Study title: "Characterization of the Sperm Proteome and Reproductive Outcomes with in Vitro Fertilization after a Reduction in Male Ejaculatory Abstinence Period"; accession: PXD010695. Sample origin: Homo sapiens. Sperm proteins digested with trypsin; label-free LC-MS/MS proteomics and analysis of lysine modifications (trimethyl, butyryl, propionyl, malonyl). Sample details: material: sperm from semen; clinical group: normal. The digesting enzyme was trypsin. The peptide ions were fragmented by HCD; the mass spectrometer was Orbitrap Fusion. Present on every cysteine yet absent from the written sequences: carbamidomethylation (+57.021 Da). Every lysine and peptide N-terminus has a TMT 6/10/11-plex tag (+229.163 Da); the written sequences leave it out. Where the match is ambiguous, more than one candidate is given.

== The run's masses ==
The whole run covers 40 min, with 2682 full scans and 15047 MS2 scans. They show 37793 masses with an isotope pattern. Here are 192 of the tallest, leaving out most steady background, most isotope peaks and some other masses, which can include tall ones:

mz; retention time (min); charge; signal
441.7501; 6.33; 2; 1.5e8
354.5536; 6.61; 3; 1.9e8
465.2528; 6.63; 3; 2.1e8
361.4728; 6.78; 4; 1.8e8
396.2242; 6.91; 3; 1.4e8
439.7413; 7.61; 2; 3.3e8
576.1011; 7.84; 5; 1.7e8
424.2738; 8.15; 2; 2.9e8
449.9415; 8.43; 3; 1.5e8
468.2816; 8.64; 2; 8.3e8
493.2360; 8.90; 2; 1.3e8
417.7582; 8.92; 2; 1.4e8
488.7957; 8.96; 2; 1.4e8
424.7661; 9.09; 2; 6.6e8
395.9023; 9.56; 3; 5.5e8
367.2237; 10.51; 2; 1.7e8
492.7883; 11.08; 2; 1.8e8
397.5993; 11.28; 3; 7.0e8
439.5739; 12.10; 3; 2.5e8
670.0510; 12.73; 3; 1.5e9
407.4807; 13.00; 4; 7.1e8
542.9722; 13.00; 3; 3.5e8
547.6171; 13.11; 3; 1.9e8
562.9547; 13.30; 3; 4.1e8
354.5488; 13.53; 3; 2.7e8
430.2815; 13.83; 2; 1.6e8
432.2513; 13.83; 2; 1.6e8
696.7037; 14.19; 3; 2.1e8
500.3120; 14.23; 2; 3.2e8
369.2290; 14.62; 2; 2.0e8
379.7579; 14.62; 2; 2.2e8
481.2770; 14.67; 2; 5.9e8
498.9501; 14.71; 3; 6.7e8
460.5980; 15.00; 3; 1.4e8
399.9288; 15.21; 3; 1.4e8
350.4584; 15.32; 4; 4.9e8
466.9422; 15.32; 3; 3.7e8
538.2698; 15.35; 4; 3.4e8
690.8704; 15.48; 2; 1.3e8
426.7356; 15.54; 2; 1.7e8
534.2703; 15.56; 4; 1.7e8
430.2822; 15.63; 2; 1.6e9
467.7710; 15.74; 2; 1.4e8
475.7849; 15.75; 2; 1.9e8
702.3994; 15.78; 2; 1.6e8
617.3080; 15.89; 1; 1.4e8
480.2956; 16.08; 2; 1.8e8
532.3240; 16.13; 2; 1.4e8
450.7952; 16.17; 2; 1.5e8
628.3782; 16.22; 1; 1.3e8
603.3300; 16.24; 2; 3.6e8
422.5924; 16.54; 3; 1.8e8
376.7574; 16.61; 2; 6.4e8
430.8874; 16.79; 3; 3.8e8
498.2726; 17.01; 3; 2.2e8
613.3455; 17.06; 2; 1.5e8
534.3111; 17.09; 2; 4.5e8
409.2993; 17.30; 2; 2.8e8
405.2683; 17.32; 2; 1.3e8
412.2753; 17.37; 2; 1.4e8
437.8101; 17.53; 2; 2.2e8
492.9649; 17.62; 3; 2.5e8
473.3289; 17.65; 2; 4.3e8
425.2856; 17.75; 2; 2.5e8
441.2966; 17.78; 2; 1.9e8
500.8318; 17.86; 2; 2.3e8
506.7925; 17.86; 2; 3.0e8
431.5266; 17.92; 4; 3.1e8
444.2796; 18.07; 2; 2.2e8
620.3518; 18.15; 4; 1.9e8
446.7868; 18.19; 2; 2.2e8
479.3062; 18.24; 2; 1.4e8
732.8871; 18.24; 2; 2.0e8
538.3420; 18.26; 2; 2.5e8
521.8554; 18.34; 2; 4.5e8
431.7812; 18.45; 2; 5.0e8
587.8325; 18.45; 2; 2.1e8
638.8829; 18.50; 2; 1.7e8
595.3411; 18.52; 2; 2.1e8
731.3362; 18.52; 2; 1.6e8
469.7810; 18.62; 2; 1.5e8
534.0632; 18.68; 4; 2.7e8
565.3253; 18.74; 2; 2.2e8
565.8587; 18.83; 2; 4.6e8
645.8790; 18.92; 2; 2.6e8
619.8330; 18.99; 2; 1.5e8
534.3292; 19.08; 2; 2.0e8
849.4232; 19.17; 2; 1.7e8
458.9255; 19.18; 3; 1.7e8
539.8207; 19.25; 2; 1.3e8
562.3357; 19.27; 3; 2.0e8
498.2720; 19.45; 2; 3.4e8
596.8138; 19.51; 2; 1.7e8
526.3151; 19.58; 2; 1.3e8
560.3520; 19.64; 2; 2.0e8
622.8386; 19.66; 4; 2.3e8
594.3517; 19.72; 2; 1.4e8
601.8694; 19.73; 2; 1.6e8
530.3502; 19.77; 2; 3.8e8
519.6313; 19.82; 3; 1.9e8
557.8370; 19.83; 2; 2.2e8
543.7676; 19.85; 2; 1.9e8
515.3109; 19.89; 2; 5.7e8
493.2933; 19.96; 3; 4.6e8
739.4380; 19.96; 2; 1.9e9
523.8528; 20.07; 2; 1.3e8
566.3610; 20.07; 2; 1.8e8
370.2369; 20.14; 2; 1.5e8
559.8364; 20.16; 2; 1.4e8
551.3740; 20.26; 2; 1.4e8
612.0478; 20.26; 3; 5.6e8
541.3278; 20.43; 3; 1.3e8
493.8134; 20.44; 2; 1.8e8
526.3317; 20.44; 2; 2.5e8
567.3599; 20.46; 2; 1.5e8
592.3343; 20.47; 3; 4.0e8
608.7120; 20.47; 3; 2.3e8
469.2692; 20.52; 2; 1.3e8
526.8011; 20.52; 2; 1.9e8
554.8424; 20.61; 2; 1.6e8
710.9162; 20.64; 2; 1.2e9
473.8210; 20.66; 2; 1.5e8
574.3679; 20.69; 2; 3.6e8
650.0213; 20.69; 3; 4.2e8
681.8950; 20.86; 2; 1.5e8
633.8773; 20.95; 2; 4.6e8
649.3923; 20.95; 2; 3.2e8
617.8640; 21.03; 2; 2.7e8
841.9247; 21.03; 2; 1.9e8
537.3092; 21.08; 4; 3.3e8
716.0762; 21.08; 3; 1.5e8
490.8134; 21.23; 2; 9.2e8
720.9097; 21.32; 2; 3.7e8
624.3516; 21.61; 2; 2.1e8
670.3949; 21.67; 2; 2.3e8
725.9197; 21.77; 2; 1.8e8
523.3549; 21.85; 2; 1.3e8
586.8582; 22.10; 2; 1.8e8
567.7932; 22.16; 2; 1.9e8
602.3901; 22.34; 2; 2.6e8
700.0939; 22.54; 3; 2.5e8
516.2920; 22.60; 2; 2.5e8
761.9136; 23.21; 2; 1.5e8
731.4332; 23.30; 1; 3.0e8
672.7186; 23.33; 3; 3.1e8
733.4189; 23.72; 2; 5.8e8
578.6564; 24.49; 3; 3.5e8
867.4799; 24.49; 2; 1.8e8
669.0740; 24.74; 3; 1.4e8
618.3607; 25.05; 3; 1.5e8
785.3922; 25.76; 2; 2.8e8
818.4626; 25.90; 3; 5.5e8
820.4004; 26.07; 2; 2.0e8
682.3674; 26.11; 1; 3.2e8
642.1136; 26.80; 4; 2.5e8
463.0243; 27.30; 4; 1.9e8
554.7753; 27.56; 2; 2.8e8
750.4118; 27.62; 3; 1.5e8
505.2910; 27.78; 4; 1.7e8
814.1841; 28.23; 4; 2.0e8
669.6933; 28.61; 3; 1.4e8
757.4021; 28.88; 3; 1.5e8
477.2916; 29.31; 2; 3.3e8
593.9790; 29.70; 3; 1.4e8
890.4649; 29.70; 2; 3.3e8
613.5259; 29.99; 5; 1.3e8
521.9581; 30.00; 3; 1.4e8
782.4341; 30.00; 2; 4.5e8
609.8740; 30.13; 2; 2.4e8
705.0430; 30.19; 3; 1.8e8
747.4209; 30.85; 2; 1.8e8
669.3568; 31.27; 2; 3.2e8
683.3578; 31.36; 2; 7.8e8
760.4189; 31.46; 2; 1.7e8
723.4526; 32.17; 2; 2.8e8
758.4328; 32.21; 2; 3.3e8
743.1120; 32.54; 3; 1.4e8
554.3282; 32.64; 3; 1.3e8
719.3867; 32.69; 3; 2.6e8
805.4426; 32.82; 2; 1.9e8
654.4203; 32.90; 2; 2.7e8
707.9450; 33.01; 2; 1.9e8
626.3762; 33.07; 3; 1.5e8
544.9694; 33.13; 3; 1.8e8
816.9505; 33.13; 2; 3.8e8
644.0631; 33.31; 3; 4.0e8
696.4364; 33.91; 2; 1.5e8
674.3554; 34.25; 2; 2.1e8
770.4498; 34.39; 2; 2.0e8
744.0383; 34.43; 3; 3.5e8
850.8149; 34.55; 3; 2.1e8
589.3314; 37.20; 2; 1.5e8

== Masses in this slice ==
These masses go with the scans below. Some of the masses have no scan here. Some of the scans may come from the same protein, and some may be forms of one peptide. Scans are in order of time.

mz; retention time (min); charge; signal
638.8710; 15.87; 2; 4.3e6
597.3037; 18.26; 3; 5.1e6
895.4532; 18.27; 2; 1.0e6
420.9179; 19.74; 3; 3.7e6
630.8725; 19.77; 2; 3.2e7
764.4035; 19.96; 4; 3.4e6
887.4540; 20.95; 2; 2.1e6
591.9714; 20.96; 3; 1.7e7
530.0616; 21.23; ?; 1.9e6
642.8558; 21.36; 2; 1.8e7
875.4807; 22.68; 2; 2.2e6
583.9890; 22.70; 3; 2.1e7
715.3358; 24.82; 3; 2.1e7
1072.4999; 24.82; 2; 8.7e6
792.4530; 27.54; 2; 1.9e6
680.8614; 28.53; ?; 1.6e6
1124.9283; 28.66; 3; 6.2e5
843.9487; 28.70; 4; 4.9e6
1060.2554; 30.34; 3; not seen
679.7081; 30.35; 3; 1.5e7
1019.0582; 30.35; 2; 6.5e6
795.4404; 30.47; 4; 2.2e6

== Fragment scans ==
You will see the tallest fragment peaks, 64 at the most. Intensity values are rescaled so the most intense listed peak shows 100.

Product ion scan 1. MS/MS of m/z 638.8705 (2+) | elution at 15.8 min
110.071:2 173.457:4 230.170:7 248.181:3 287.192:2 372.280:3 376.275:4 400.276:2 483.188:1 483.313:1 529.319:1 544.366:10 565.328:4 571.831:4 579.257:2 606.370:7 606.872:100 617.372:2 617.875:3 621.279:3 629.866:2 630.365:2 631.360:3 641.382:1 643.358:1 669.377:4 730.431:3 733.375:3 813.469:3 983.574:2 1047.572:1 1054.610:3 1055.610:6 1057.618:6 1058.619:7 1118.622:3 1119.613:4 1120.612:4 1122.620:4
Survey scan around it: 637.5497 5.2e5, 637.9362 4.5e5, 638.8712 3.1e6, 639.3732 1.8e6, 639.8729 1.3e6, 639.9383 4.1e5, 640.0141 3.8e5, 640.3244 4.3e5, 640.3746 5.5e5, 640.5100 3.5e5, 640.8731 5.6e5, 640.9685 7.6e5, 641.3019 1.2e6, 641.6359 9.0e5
Peaks accounted for:
376.275  y1
544.366  y3
730.431  y5
287.192  b1
400.276  b2
733.375  b5
813.469  y6-CH4SO
483.313  b3-CH4SO
669.377  b5-CH4SO
372.280  a2
606.872  p-CH4SO 2+
629.866  p-H2O 2+
230.170  whole tag
630.365  p-H2O 2+ isotope
Top hit: GLM[+15.9949]GEPAK (confidence 90%)
Source protein: Stabilizer of axonemal microtubules 1 (SAXO1, Q8IYX7)

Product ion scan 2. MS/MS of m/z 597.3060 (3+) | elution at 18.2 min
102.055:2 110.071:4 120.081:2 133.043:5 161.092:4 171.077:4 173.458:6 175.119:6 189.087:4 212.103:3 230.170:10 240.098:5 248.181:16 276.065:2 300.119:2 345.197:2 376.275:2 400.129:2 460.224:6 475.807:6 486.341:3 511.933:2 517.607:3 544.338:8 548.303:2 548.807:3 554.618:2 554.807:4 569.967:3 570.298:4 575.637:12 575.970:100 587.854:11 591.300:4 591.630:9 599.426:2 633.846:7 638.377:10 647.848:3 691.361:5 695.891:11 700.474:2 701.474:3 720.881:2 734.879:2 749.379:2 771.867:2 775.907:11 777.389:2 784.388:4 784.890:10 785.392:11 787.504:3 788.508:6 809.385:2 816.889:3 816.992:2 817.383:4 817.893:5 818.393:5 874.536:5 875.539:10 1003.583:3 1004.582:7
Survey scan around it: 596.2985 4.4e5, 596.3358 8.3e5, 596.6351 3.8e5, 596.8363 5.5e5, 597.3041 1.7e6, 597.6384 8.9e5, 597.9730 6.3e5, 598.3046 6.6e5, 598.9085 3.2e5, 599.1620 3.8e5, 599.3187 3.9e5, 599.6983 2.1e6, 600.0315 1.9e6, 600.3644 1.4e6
Peaks accounted for:
175.119  y1
345.197  b1
460.224  b2
554.807  b5 2+
647.848  b6 2+
691.361  b7 2+
734.879  b8 2+
240.098  y4-NH3 2+
575.970  p-CH4SO 3+
591.300  p-H2O 3+
591.630  p-NH3 3+
230.170  whole tag
Top hit: DDYKQWSSM[+15.9949]R (confidence 90%)
Source protein: Stabilizer of axonemal microtubules 1 (SAXO1, Q8IYX7)

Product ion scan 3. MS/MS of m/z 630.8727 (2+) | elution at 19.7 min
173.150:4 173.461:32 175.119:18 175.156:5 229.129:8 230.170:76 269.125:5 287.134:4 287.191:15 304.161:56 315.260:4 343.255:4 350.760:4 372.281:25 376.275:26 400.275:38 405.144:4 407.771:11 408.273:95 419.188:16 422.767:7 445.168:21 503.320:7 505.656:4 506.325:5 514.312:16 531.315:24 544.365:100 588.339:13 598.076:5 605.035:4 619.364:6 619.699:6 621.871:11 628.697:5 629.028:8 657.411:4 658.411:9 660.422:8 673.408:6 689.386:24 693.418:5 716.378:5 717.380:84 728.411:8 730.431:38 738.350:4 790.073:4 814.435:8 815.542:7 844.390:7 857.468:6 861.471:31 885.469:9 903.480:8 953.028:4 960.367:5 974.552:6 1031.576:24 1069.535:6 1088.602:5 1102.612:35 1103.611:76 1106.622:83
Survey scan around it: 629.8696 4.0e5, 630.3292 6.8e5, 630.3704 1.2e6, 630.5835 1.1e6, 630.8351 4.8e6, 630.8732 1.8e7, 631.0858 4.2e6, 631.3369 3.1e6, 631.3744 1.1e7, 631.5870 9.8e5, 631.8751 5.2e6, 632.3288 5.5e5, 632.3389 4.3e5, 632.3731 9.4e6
Compared with scan 1, this peptide measures about 16.00 Da lighter. Recurring here: scan 1's b1, b2, y1, y3 and y5. Shifted by that mass: that scan's b5 to 717.380.
Peaks accounted for:
376.275  y1
544.365  y3
673.408  y4
730.431  y5
861.471  y6
974.552  y7
287.191  b1
400.275  b2
531.315  b3
588.339  b4
717.380  b5
814.435  b6
885.469  b7
372.281  a2
503.320  a3
689.386  a5
621.871  p-H2O 2+
230.170  whole tag
Top hit: GLMGEPAK (confidence 99%)
Source protein: Stabilizer of axonemal microtubules 1 (SAXO1, Q8IYX7)

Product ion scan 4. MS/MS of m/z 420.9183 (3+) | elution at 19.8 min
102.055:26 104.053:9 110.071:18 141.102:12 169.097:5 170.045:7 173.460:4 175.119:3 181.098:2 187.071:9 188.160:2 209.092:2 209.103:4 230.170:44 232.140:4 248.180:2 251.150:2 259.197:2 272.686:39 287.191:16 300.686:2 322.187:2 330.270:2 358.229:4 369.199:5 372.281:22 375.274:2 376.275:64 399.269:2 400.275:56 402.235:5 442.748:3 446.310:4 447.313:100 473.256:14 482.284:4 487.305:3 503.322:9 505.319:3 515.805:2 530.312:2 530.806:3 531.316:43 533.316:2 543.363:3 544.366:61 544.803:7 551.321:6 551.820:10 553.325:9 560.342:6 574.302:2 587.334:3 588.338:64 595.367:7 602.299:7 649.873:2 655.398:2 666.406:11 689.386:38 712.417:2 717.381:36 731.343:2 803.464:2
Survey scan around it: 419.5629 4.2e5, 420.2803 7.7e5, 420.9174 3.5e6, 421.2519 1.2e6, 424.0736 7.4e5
Same neutral mass as scan 3, at another charge and at about the same time. Recurring here: that scan's b1, b2, b3, b4, b5, y1 and y3.
Peaks accounted for:
376.275  y1
447.313  y2
544.366  y3
272.686  y3 2+
287.191  b1
400.275  b2
531.316  b3
588.338  b4
717.381  b5
655.398  y4-H2O
712.417  y5-H2O
259.197  a1
372.281  a2
503.322  a3
560.342  a4
689.386  a5
141.102  PA-CO internal
169.097  PA internal
187.071  GE internal
102.055  Imm-E
104.053  Imm-M
230.170  whole tag
Top hit: GLMGEPAK (confidence 99%)
Source protein: Stabilizer of axonemal microtubules 1 (SAXO1, Q8IYX7)

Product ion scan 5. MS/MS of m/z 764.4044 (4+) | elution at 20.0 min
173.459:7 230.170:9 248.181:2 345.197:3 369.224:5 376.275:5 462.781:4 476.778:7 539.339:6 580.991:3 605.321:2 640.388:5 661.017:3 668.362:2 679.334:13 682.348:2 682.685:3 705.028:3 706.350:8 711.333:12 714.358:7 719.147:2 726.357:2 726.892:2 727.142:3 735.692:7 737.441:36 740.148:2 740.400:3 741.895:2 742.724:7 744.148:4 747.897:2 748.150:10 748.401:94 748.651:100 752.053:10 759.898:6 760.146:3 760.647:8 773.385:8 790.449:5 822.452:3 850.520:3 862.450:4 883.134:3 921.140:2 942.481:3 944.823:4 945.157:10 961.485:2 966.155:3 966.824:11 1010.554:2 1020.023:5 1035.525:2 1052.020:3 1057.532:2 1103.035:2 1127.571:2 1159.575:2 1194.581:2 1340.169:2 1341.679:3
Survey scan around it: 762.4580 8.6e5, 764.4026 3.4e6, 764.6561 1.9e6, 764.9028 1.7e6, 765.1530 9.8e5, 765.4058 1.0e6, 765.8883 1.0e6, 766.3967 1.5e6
Peaks accounted for:
376.275  y1
539.339  y2
640.388  y3
737.441  y4
369.224  y4 2+
850.520  y5
1010.554  y6
822.452  y9 2+
1052.020  y13 2+
345.197  b1
476.778  b4 2+
605.321  b6 2+
706.350  b8 2+
682.348  b11 3+
1103.035  b12 2+
735.692  b12 3+
1159.575  b13 2+
773.385  b13 3+
1340.169  b16 2+
790.449  y9-CH4SO 2+
1020.023  y13-CH4SO 2+
748.401  p-CH4SO 4+
759.898  p-H2O 4+
760.146  p-NH3 4+
230.170  whole tag
682.685  b11 3+ isotope
748.651  p-CH4SO 4+ isotope
Top hit: DSKYPCSDKM[+15.9949]ECLPTYK (confidence 90%)
Source protein: Stabilizer of axonemal microtubules 1 (SAXO1, Q8IYX7)

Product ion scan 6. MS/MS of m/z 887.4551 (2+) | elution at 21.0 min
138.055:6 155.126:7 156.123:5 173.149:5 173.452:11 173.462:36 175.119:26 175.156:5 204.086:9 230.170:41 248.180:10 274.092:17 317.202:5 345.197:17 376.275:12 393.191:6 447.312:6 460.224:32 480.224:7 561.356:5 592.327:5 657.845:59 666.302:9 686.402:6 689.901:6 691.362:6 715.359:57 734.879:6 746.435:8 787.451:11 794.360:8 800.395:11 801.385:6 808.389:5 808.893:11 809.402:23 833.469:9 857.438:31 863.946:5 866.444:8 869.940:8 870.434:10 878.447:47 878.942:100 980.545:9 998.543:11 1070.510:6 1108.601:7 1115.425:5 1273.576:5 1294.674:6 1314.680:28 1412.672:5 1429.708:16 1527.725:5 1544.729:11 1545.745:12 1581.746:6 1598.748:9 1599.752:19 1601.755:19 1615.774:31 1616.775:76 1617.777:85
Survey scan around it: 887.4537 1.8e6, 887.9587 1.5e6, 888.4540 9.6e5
Compared with scan 2, this peptide measures about 16.00 Da lighter. Shared peaks include scan 2's b1, b2, b7 2+, b8 2+ and y1.
Peaks accounted for:
175.119  y1
393.191  y3
480.224  y4
666.302  y5
794.360  y6
1314.680  y8
657.845  y8 2+
1429.708  y9
715.359  y9 2+
345.197  b1
460.224  b2
980.545  b4
1108.601  b5
1294.674  b6
691.362  b7 2+
734.879  b8 2+
800.395  b9 2+
1412.672  y9-NH3
317.202  a1
878.447  p-H2O 2+
878.942  p-NH3 2+
230.170  whole tag
Top hit: DDYKQWSSMR (confidence 99%)
Source protein: Stabilizer of axonemal microtubules 1 (SAXO1, Q8IYX7)

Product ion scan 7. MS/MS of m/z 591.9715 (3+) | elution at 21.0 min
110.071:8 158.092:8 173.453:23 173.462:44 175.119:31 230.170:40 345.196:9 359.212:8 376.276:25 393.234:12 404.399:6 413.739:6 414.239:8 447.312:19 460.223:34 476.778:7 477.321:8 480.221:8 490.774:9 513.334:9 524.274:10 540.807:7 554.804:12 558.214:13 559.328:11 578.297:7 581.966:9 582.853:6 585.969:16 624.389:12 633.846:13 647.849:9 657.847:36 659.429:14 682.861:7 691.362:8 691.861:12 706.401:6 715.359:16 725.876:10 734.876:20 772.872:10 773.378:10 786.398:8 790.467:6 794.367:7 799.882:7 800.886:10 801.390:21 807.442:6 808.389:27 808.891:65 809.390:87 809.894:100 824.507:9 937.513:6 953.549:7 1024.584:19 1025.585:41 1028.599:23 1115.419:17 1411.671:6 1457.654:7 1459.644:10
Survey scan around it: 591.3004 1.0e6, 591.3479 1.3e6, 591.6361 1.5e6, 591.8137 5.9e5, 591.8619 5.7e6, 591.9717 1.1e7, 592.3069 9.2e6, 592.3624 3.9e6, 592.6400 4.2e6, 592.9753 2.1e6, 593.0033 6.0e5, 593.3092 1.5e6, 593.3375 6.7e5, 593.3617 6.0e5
The same neutral mass as scan 6, in a different charge state and at about the same time. Recurring here: that scan's b2, b7 2+, b8 2+, y1, y4, y6, y8 2+ and y9 2+.
Peaks accounted for:
175.119  y1
480.221  y4
794.367  y6
657.847  y8 2+
715.359  y9 2+
345.196  b1
460.223  b2
490.774  b4 2+
554.804  b5 2+
647.849  b6 2+
691.362  b7 2+
734.876  b8 2+
158.092  y1-NH3
725.876  b8-H2O 2+
585.969  p-H2O 3+
230.170  whole tag
691.861  b7 2+ isotope
Top hit: DDYKQWSSMR (confidence 99%)
Source protein: Stabilizer of axonemal microtubules 1 (SAXO1, Q8IYX7)

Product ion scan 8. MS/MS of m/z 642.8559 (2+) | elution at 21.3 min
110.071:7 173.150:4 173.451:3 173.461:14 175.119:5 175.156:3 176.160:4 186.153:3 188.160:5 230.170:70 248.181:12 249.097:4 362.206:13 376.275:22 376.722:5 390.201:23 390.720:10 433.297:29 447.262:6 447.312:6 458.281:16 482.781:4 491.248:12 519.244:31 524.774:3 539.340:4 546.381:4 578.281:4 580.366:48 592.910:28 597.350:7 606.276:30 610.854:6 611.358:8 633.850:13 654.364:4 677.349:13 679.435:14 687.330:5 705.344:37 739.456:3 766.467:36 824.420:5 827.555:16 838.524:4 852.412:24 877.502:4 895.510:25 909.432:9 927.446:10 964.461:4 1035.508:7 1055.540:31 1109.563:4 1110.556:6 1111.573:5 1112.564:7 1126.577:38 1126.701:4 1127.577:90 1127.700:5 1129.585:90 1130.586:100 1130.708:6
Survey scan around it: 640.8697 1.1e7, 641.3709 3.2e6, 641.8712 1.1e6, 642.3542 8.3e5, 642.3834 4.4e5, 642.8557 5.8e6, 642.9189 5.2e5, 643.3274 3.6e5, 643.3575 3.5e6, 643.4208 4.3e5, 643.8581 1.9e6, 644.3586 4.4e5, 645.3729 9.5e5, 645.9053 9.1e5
Peaks accounted for:
376.275  y1
433.297  y2
580.366  y3
679.435  y4
766.467  y5
895.510  y6
390.201  b1
519.244  b2
606.276  b3
705.344  b4
852.412  b5
909.432  b6
877.502  y6-H2O
687.330  b4-H2O
362.206  a1
491.248  a2
578.281  a3
677.349  a4
824.420  a5
633.850  p-H2O 2+
230.170  whole tag
Top hit: CESVFGK (confidence 99%)
Source protein: Disintegrin and metalloproteinase domain-containing protein 32 (ADAM32, Q8TC27)

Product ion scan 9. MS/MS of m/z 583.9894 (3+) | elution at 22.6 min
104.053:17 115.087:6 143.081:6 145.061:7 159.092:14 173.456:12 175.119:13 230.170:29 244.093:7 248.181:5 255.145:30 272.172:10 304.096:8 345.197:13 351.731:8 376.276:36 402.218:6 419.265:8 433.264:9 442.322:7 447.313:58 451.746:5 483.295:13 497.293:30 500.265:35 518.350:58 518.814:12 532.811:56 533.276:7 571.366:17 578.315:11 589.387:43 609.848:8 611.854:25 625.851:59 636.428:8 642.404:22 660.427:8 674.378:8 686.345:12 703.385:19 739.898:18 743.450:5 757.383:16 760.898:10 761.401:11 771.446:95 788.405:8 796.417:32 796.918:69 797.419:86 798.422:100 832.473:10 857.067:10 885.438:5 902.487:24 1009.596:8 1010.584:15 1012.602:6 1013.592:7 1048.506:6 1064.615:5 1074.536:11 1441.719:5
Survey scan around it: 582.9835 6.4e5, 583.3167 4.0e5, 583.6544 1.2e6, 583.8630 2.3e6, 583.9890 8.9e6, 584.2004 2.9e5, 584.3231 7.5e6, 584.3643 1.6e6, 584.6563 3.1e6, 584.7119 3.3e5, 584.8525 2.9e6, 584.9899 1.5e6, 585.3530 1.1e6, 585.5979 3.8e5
Peaks accounted for:
175.119  y1
272.172  y2
500.265  y4
686.345  y5
757.383  y6
885.438  y7
1048.506  y8
703.385  y9 2+
345.197  b1
351.731  b2 2+
433.264  b3 2+
497.293  b4 2+
1064.615  b5
532.811  b5 2+
625.851  b6 2+
674.378  b7 2+
739.898  b8 2+
255.145  y2-NH3
578.315  p-NH3 3+
104.053  Imm-M
159.092  Imm-W
230.170  whole tag
Top hit: DKYQAWPMPR (confidence 99%)
Source protein: Stabilizer of axonemal microtubules 1 (SAXO1, Q8IYX7)

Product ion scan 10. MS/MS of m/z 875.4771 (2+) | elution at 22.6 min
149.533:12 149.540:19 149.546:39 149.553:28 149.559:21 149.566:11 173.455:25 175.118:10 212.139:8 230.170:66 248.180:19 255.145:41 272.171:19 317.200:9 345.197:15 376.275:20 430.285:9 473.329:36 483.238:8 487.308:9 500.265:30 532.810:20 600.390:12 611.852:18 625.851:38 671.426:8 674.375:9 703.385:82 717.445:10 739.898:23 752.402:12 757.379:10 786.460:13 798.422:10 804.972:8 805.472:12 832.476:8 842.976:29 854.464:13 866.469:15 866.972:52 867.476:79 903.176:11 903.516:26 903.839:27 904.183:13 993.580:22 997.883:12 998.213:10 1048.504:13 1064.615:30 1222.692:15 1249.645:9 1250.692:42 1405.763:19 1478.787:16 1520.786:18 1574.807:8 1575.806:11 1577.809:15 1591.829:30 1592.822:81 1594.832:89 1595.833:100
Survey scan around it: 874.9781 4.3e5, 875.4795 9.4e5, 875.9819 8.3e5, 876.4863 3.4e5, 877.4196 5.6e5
Same neutral mass as scan 9, in a different charge state and at about the same time. Recurring here: scan 9's b7 2+, b8 2+, y1, y2, y4, y6, y8 and y9 2+.
Peaks accounted for:
175.118  y1
272.171  y2
500.265  y4
757.379  y6
1048.504  y8
1405.763  y9
703.385  y9 2+
345.197  b1
993.580  b4
1064.615  b5
532.810  b5 2+
1250.692  b6
625.851  b6 2+
674.375  b7 2+
1478.787  b8
739.898  b8 2+
255.145  y2-NH3
483.238  y4-NH3
317.200  a1
1222.692  a6
866.469  p-H2O 2+
866.972  p-NH3 2+
230.170  whole tag
867.476  p-NH3 2+ isotope
Top hit: DKYQAWPMPR (confidence 99%)
Source protein: Stabilizer of axonemal microtubules 1 (SAXO1, Q8IYX7)

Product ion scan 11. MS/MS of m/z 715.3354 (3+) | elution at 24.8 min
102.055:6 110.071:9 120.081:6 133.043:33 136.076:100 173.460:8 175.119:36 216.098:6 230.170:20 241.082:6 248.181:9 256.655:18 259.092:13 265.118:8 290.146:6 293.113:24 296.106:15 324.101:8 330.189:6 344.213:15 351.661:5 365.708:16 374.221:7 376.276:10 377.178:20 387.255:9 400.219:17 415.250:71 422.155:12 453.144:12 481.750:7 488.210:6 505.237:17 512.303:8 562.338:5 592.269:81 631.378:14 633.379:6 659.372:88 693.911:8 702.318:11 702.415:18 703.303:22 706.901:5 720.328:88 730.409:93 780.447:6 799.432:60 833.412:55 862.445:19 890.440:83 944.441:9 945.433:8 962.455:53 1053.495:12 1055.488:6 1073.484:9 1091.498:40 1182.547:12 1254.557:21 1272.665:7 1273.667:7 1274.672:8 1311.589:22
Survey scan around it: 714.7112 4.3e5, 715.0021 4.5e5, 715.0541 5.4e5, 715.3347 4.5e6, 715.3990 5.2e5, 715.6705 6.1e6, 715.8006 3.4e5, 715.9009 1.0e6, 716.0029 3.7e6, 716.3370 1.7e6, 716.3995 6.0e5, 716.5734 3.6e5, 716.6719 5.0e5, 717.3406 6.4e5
Peaks accounted for:
175.119  y1
290.146  y2
377.178  y3
505.237  y4
592.269  y5
720.328  y6
833.412  y7
962.455  y8
1091.498  y9
1254.557  y10
344.213  b1
415.250  b2
512.303  b3
659.372  b4
730.409  b5
890.440  b6
1053.495  b7
1182.547  b8
1311.589  b9
488.210  y4-NH3
702.318  y6-H2O
703.303  y6-NH3
351.661  y6-H2O 2+
944.441  y8-H2O
945.433  y8-NH3
1073.484  y9-H2O
387.255  a2
631.378  a4
702.415  a5
862.445  a6
216.098  QS internal
241.082  EE-H2O internal
259.092  EE internal
265.118  YE-CO internal
293.113  YE internal
296.106  CY-CO internal
324.101  CY internal
422.155  YEE internal
453.144  CYE internal
102.055  Imm-E
120.081  Imm-F
133.043  Imm-C(cam)
136.076  Imm-Y
230.170  whole tag
Top hit: NAPFACYEEIQSQSDR (confidence 99%)
Source protein: Disintegrin and metalloproteinase domain-containing protein 32 (ADAM32, Q8TC27)

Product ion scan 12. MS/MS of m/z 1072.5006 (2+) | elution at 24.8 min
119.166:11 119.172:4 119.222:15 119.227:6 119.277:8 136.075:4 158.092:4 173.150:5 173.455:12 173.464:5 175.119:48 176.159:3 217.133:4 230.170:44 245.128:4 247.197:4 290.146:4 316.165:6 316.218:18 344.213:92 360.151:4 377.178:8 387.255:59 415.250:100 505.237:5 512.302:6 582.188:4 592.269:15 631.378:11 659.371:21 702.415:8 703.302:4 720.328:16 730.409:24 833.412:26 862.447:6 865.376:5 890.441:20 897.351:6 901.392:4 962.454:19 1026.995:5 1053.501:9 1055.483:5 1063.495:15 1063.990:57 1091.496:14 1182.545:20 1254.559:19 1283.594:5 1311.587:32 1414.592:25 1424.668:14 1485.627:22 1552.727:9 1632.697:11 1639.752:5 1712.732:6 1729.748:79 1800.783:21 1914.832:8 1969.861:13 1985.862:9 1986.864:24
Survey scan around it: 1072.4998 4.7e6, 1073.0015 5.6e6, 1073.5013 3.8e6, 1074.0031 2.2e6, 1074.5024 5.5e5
Same neutral mass as scan 11, at another charge and at about the same time. The peaks in common include that scan's y3, y4, y5, y6, y7, y8, y9 and y10.
Peaks accounted for:
175.119  y1
290.146  y2
377.178  y3
505.237  y4
592.269  y5
720.328  y6
833.412  y7
962.454  y8
1091.496  y9
1254.559  y10
1414.592  y11
1485.627  y12
1632.697  y13
1729.748  y14
865.376  y14 2+
1800.783  y15
344.213  b1
415.250  b2
512.302  b3
659.371  b4
730.409  b5
890.441  b6
1053.501  b7
1182.545  b8
1311.587  b9
1424.668  b10
1552.727  b11
1639.752  b12
158.092  y1-NH3
360.151  y3-NH3
703.302  y6-NH3
1712.732  y14-NH3
316.218  a1
387.255  a2
631.378  a4
702.415  a5
862.447  a6
1283.594  a9
1063.495  p-H2O 2+
1063.990  p-NH3 2+
217.133  PF-CO internal
245.128  PF internal
316.165  APF internal
582.188  CYEE internal
136.075  Imm-Y
230.170  whole tag
Top hit: NAPFACYEEIQSQSDR (confidence 99%)
Source protein: Disintegrin and metalloproteinase domain-containing protein 32 (ADAM32, Q8TC27)

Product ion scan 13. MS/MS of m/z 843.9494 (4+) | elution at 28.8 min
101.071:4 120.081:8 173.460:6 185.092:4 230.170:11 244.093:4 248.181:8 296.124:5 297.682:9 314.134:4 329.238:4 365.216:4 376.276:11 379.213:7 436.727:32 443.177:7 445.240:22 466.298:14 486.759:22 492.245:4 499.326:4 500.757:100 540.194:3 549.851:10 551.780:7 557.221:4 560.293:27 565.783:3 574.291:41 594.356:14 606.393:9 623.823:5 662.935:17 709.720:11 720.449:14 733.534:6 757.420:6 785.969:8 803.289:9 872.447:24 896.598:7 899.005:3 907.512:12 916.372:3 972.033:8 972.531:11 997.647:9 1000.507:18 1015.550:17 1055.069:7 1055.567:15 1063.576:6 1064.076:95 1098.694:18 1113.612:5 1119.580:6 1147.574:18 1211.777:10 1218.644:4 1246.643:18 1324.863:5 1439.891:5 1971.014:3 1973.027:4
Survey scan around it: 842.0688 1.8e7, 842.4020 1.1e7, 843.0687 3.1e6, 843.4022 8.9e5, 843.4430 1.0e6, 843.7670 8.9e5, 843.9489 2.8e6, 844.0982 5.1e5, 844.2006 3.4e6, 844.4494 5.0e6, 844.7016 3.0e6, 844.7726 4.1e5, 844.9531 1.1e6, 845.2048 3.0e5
Peaks accounted for:
376.276  y1
733.534  y2
896.598  y3
997.647  y4
499.326  y4 2+
1098.694  y5
549.851  y5 2+
1211.777  y6
606.393  y6 2+
1324.863  y7
662.935  y7 2+
1439.891  y8
720.449  y8 2+
785.969  y9 2+
907.512  y11 2+
972.033  y12 2+
1015.550  y13 2+
1064.076  y14 2+
709.720  y14 3+
1113.612  y15 2+
329.238  b1
466.298  b2
594.356  b3
297.682  b3 2+
757.420  b4
379.213  b4 2+
872.447  b5
436.727  b5 2+
1000.507  b6
500.757  b6 2+
1147.574  b7
574.291  b7 2+
1246.643  b8
623.823  b8 2+
899.005  y11-NH3 2+
1055.069  y14-H2O 2+
1055.567  y14-NH3 2+
492.245  b6-NH3 2+
565.783  b7-NH3 2+
1119.580  a7
1218.644  a8
185.092  PS internal
244.093  DQ internal
296.124  PSE-H2O internal
314.134  PSE internal
443.177  PSEE internal
557.221  PSEEN internal
101.071  Imm-Q
120.081  Imm-F
230.170  whole tag
972.531  y12 2+ isotope
Top hit: VHQYDQFVPSEENMDLLTTYKK (confidence 99%)
Source protein: Stabilizer of axonemal microtubules 1 (SAXO1, Q8IYX7)

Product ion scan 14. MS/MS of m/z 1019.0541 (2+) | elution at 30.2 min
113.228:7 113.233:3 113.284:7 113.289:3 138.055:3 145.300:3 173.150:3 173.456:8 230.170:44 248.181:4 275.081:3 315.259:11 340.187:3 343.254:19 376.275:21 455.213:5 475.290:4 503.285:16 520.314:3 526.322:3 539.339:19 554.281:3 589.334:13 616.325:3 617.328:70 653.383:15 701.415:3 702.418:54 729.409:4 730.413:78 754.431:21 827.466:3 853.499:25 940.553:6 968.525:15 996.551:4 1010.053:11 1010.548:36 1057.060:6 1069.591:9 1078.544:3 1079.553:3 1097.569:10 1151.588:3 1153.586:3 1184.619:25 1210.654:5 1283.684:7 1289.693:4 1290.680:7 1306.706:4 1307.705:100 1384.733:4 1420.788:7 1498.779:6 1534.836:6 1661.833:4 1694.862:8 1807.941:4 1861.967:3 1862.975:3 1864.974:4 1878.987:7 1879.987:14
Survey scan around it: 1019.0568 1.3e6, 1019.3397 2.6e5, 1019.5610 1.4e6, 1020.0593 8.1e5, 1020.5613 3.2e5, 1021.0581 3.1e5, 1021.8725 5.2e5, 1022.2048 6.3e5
Peaks accounted for:
376.275  y1
539.339  y2
653.383  y3
754.431  y4
853.499  y5
968.525  y6
1097.569  y7
1210.654  y8
1307.705  y9
1420.788  y10
1534.836  y11
1694.862  y12
343.254  b1
503.285  b2
617.328  b3
730.413  b4
827.466  b5
940.553  b6
1069.591  b7
1184.619  b8
1283.684  b9
1384.733  b10
1498.779  b11
1661.833  b12
1079.553  y7-H2O
1289.693  y9-H2O
1290.680  y9-NH3
315.259  a1
475.290  a2
589.334  a3
702.418  a4
1010.053  p-H2O 2+
1010.548  p-NH3 2+
275.081  CN internal
340.187  PLE internal
455.213  PLED internal
554.281  PLEDV internal
230.170  whole tag
Top hit: LCNIPLEDVTNYK (confidence 99%)
Source protein: Stabilizer of axonemal microtubules 1 (SAXO1, Q8IYX7)

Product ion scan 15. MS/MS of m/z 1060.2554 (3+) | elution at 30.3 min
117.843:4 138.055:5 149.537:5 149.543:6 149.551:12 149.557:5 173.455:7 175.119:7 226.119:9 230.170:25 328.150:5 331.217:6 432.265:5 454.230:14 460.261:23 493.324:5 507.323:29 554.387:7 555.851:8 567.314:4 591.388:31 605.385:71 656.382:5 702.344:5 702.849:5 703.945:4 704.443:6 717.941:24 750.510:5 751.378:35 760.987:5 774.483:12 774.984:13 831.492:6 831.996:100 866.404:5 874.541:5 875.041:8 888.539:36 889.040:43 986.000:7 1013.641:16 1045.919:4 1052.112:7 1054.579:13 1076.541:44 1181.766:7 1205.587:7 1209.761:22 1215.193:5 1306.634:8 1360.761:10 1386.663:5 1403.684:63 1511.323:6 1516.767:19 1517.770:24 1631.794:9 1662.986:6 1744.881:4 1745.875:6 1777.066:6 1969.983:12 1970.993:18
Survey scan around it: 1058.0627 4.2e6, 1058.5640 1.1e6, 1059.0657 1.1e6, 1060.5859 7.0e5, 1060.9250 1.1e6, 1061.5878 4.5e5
Peaks accounted for:
175.119  y1
751.378  y6
866.404  y7
1076.541  y9
1205.587  y10
1306.634  y11
1403.684  y12
702.344  y12 2+
1516.767  y13
1631.794  y14
1744.881  y15
1969.983  y17
331.217  b1
460.261  b2
656.382  b4
1013.641  b5
507.323  b5 2+
555.851  b6 2+
1209.761  b7
605.385  b7 2+
717.941  b9 2+
774.483  b10 2+
1662.986  b11
831.996  b11 2+
888.539  b12 2+
1052.112  b15 2+
1386.663  y12-NH3
432.265  a2
1181.766  a7
1054.579  p-NH3 3+
226.119  PQ internal
328.150  PTE internal
454.230  PQLD internal
554.387  PVK internal
567.314  PQLDL internal
750.510  PVKPV internal
230.170  whole tag
702.849  y12 2+ isotope
774.984  b10 2+ isotope
889.040  b12 2+ isotope
1517.770  y13 isotope
1745.875  y15 isotope
1970.993  y17 isotope
Top hit: TEPVKPVPQLDLPTEPLDCLTTTR (confidence 99%)
Source protein: Stabilizer of axonemal microtubules 1 (SAXO1, Q8IYX7)

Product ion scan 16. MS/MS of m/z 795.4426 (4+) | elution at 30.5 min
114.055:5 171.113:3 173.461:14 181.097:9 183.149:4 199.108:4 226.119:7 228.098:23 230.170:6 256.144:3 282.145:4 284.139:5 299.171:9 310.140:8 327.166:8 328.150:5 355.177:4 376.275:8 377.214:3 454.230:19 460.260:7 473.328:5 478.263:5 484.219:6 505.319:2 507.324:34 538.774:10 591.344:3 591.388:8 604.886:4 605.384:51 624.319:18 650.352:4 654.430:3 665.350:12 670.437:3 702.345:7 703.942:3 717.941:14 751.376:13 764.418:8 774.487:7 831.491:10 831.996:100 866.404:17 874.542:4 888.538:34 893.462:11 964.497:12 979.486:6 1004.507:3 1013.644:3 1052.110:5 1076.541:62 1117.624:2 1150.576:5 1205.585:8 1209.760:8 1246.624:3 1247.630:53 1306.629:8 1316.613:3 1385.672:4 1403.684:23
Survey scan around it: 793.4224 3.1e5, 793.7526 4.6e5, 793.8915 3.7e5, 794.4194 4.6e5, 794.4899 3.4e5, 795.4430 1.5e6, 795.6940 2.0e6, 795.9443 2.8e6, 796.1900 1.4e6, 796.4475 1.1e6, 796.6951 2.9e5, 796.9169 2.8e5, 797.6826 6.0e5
The same neutral mass as scan 15, in a different charge state and at about the same time. The peaks in common include that scan's b15 2+, y6, y7, y9, y10, y11, y12 and y12 2+.
Peaks accounted for:
377.214  y3
478.263  y4
591.344  y5
751.376  y6
866.404  y7
979.486  y8
1076.541  y9
538.774  y9 2+
1205.585  y10
1306.629  y11
1403.684  y12
702.345  y12 2+
460.260  b2
1013.644  b5
507.324  b5 2+
1209.760  b7
605.384  b7 2+
717.941  b9 2+
774.487  b10 2+
831.996  b11 2+
888.538  b12 2+
1052.110  b15 2+
1385.672  y12-H2O
171.113  PT-CO internal
181.097  PT-H2O internal
199.108  PT internal
226.119  PQ internal
310.140  PTE-H2O internal
328.150  PTE internal
454.230  PQLD internal
650.352  PVPQLD internal
230.170  whole tag
Top hit: TEPVKPVPQLDLPTEPLDCLTTTR (confidence 99%)
Source protein: Stabilizer of axonemal microtubules 1 (SAXO1, Q8IYX7)

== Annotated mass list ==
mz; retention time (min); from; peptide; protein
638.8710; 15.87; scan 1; GLM[+15.9949]GEPAK; SAXO1
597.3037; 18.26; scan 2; DDYKQWSSM[+15.9949]R; SAXO1
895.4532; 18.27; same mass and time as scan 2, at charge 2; DDYKQWSSM[+15.9949]R; SAXO1
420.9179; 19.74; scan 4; GLMGEPAK; SAXO1
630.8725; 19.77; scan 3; GLMGEPAK; SAXO1
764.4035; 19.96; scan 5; DSKYPCSDKM[+15.9949]ECLPTYK; SAXO1
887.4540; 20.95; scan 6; DDYKQWSSMR; SAXO1
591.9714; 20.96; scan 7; DDYKQWSSMR; SAXO1
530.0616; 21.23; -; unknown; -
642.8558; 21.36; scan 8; CESVFGK; ADAM32
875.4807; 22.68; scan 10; DKYQAWPMPR; SAXO1
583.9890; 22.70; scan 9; DKYQAWPMPR; SAXO1
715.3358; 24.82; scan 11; NAPFACYEEIQSQSDR; ADAM32
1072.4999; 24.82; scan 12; NAPFACYEEIQSQSDR; ADAM32
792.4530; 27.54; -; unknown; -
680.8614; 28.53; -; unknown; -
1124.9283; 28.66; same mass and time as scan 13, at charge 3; VHQYDQFVPSEENMDLLTTYKK; SAXO1
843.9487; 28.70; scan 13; VHQYDQFVPSEENMDLLTTYKK; SAXO1
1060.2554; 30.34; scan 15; TEPVKPVPQLDLPTEPLDCLTTTR; SAXO1
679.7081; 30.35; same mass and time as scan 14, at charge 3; LCNIPLEDVTNYK; SAXO1
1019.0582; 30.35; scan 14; LCNIPLEDVTNYK; SAXO1
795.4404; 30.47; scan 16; TEPVKPVPQLDLPTEPLDCLTTTR; SAXO1

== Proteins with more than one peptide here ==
- Scans 1, 2, 3, 4, 5, 6, 7, 9, 10, 13, 14, 15 and 16: 7 peptides of Stabilizer of axonemal microtubules 1 (SAXO1, Q8IYX7). These scans cover residues 86-107, 124-140, 196-208, 246-253, 276-285 and 342-375 of its 474 residues.
- Scans 8, 11 and 12: 2 peptides of Disintegrin and metalloproteinase domain-containing protein 32 (ADAM32, Q8TC27). These scans cover residues 502-508 and 512-527 of its 787 residues.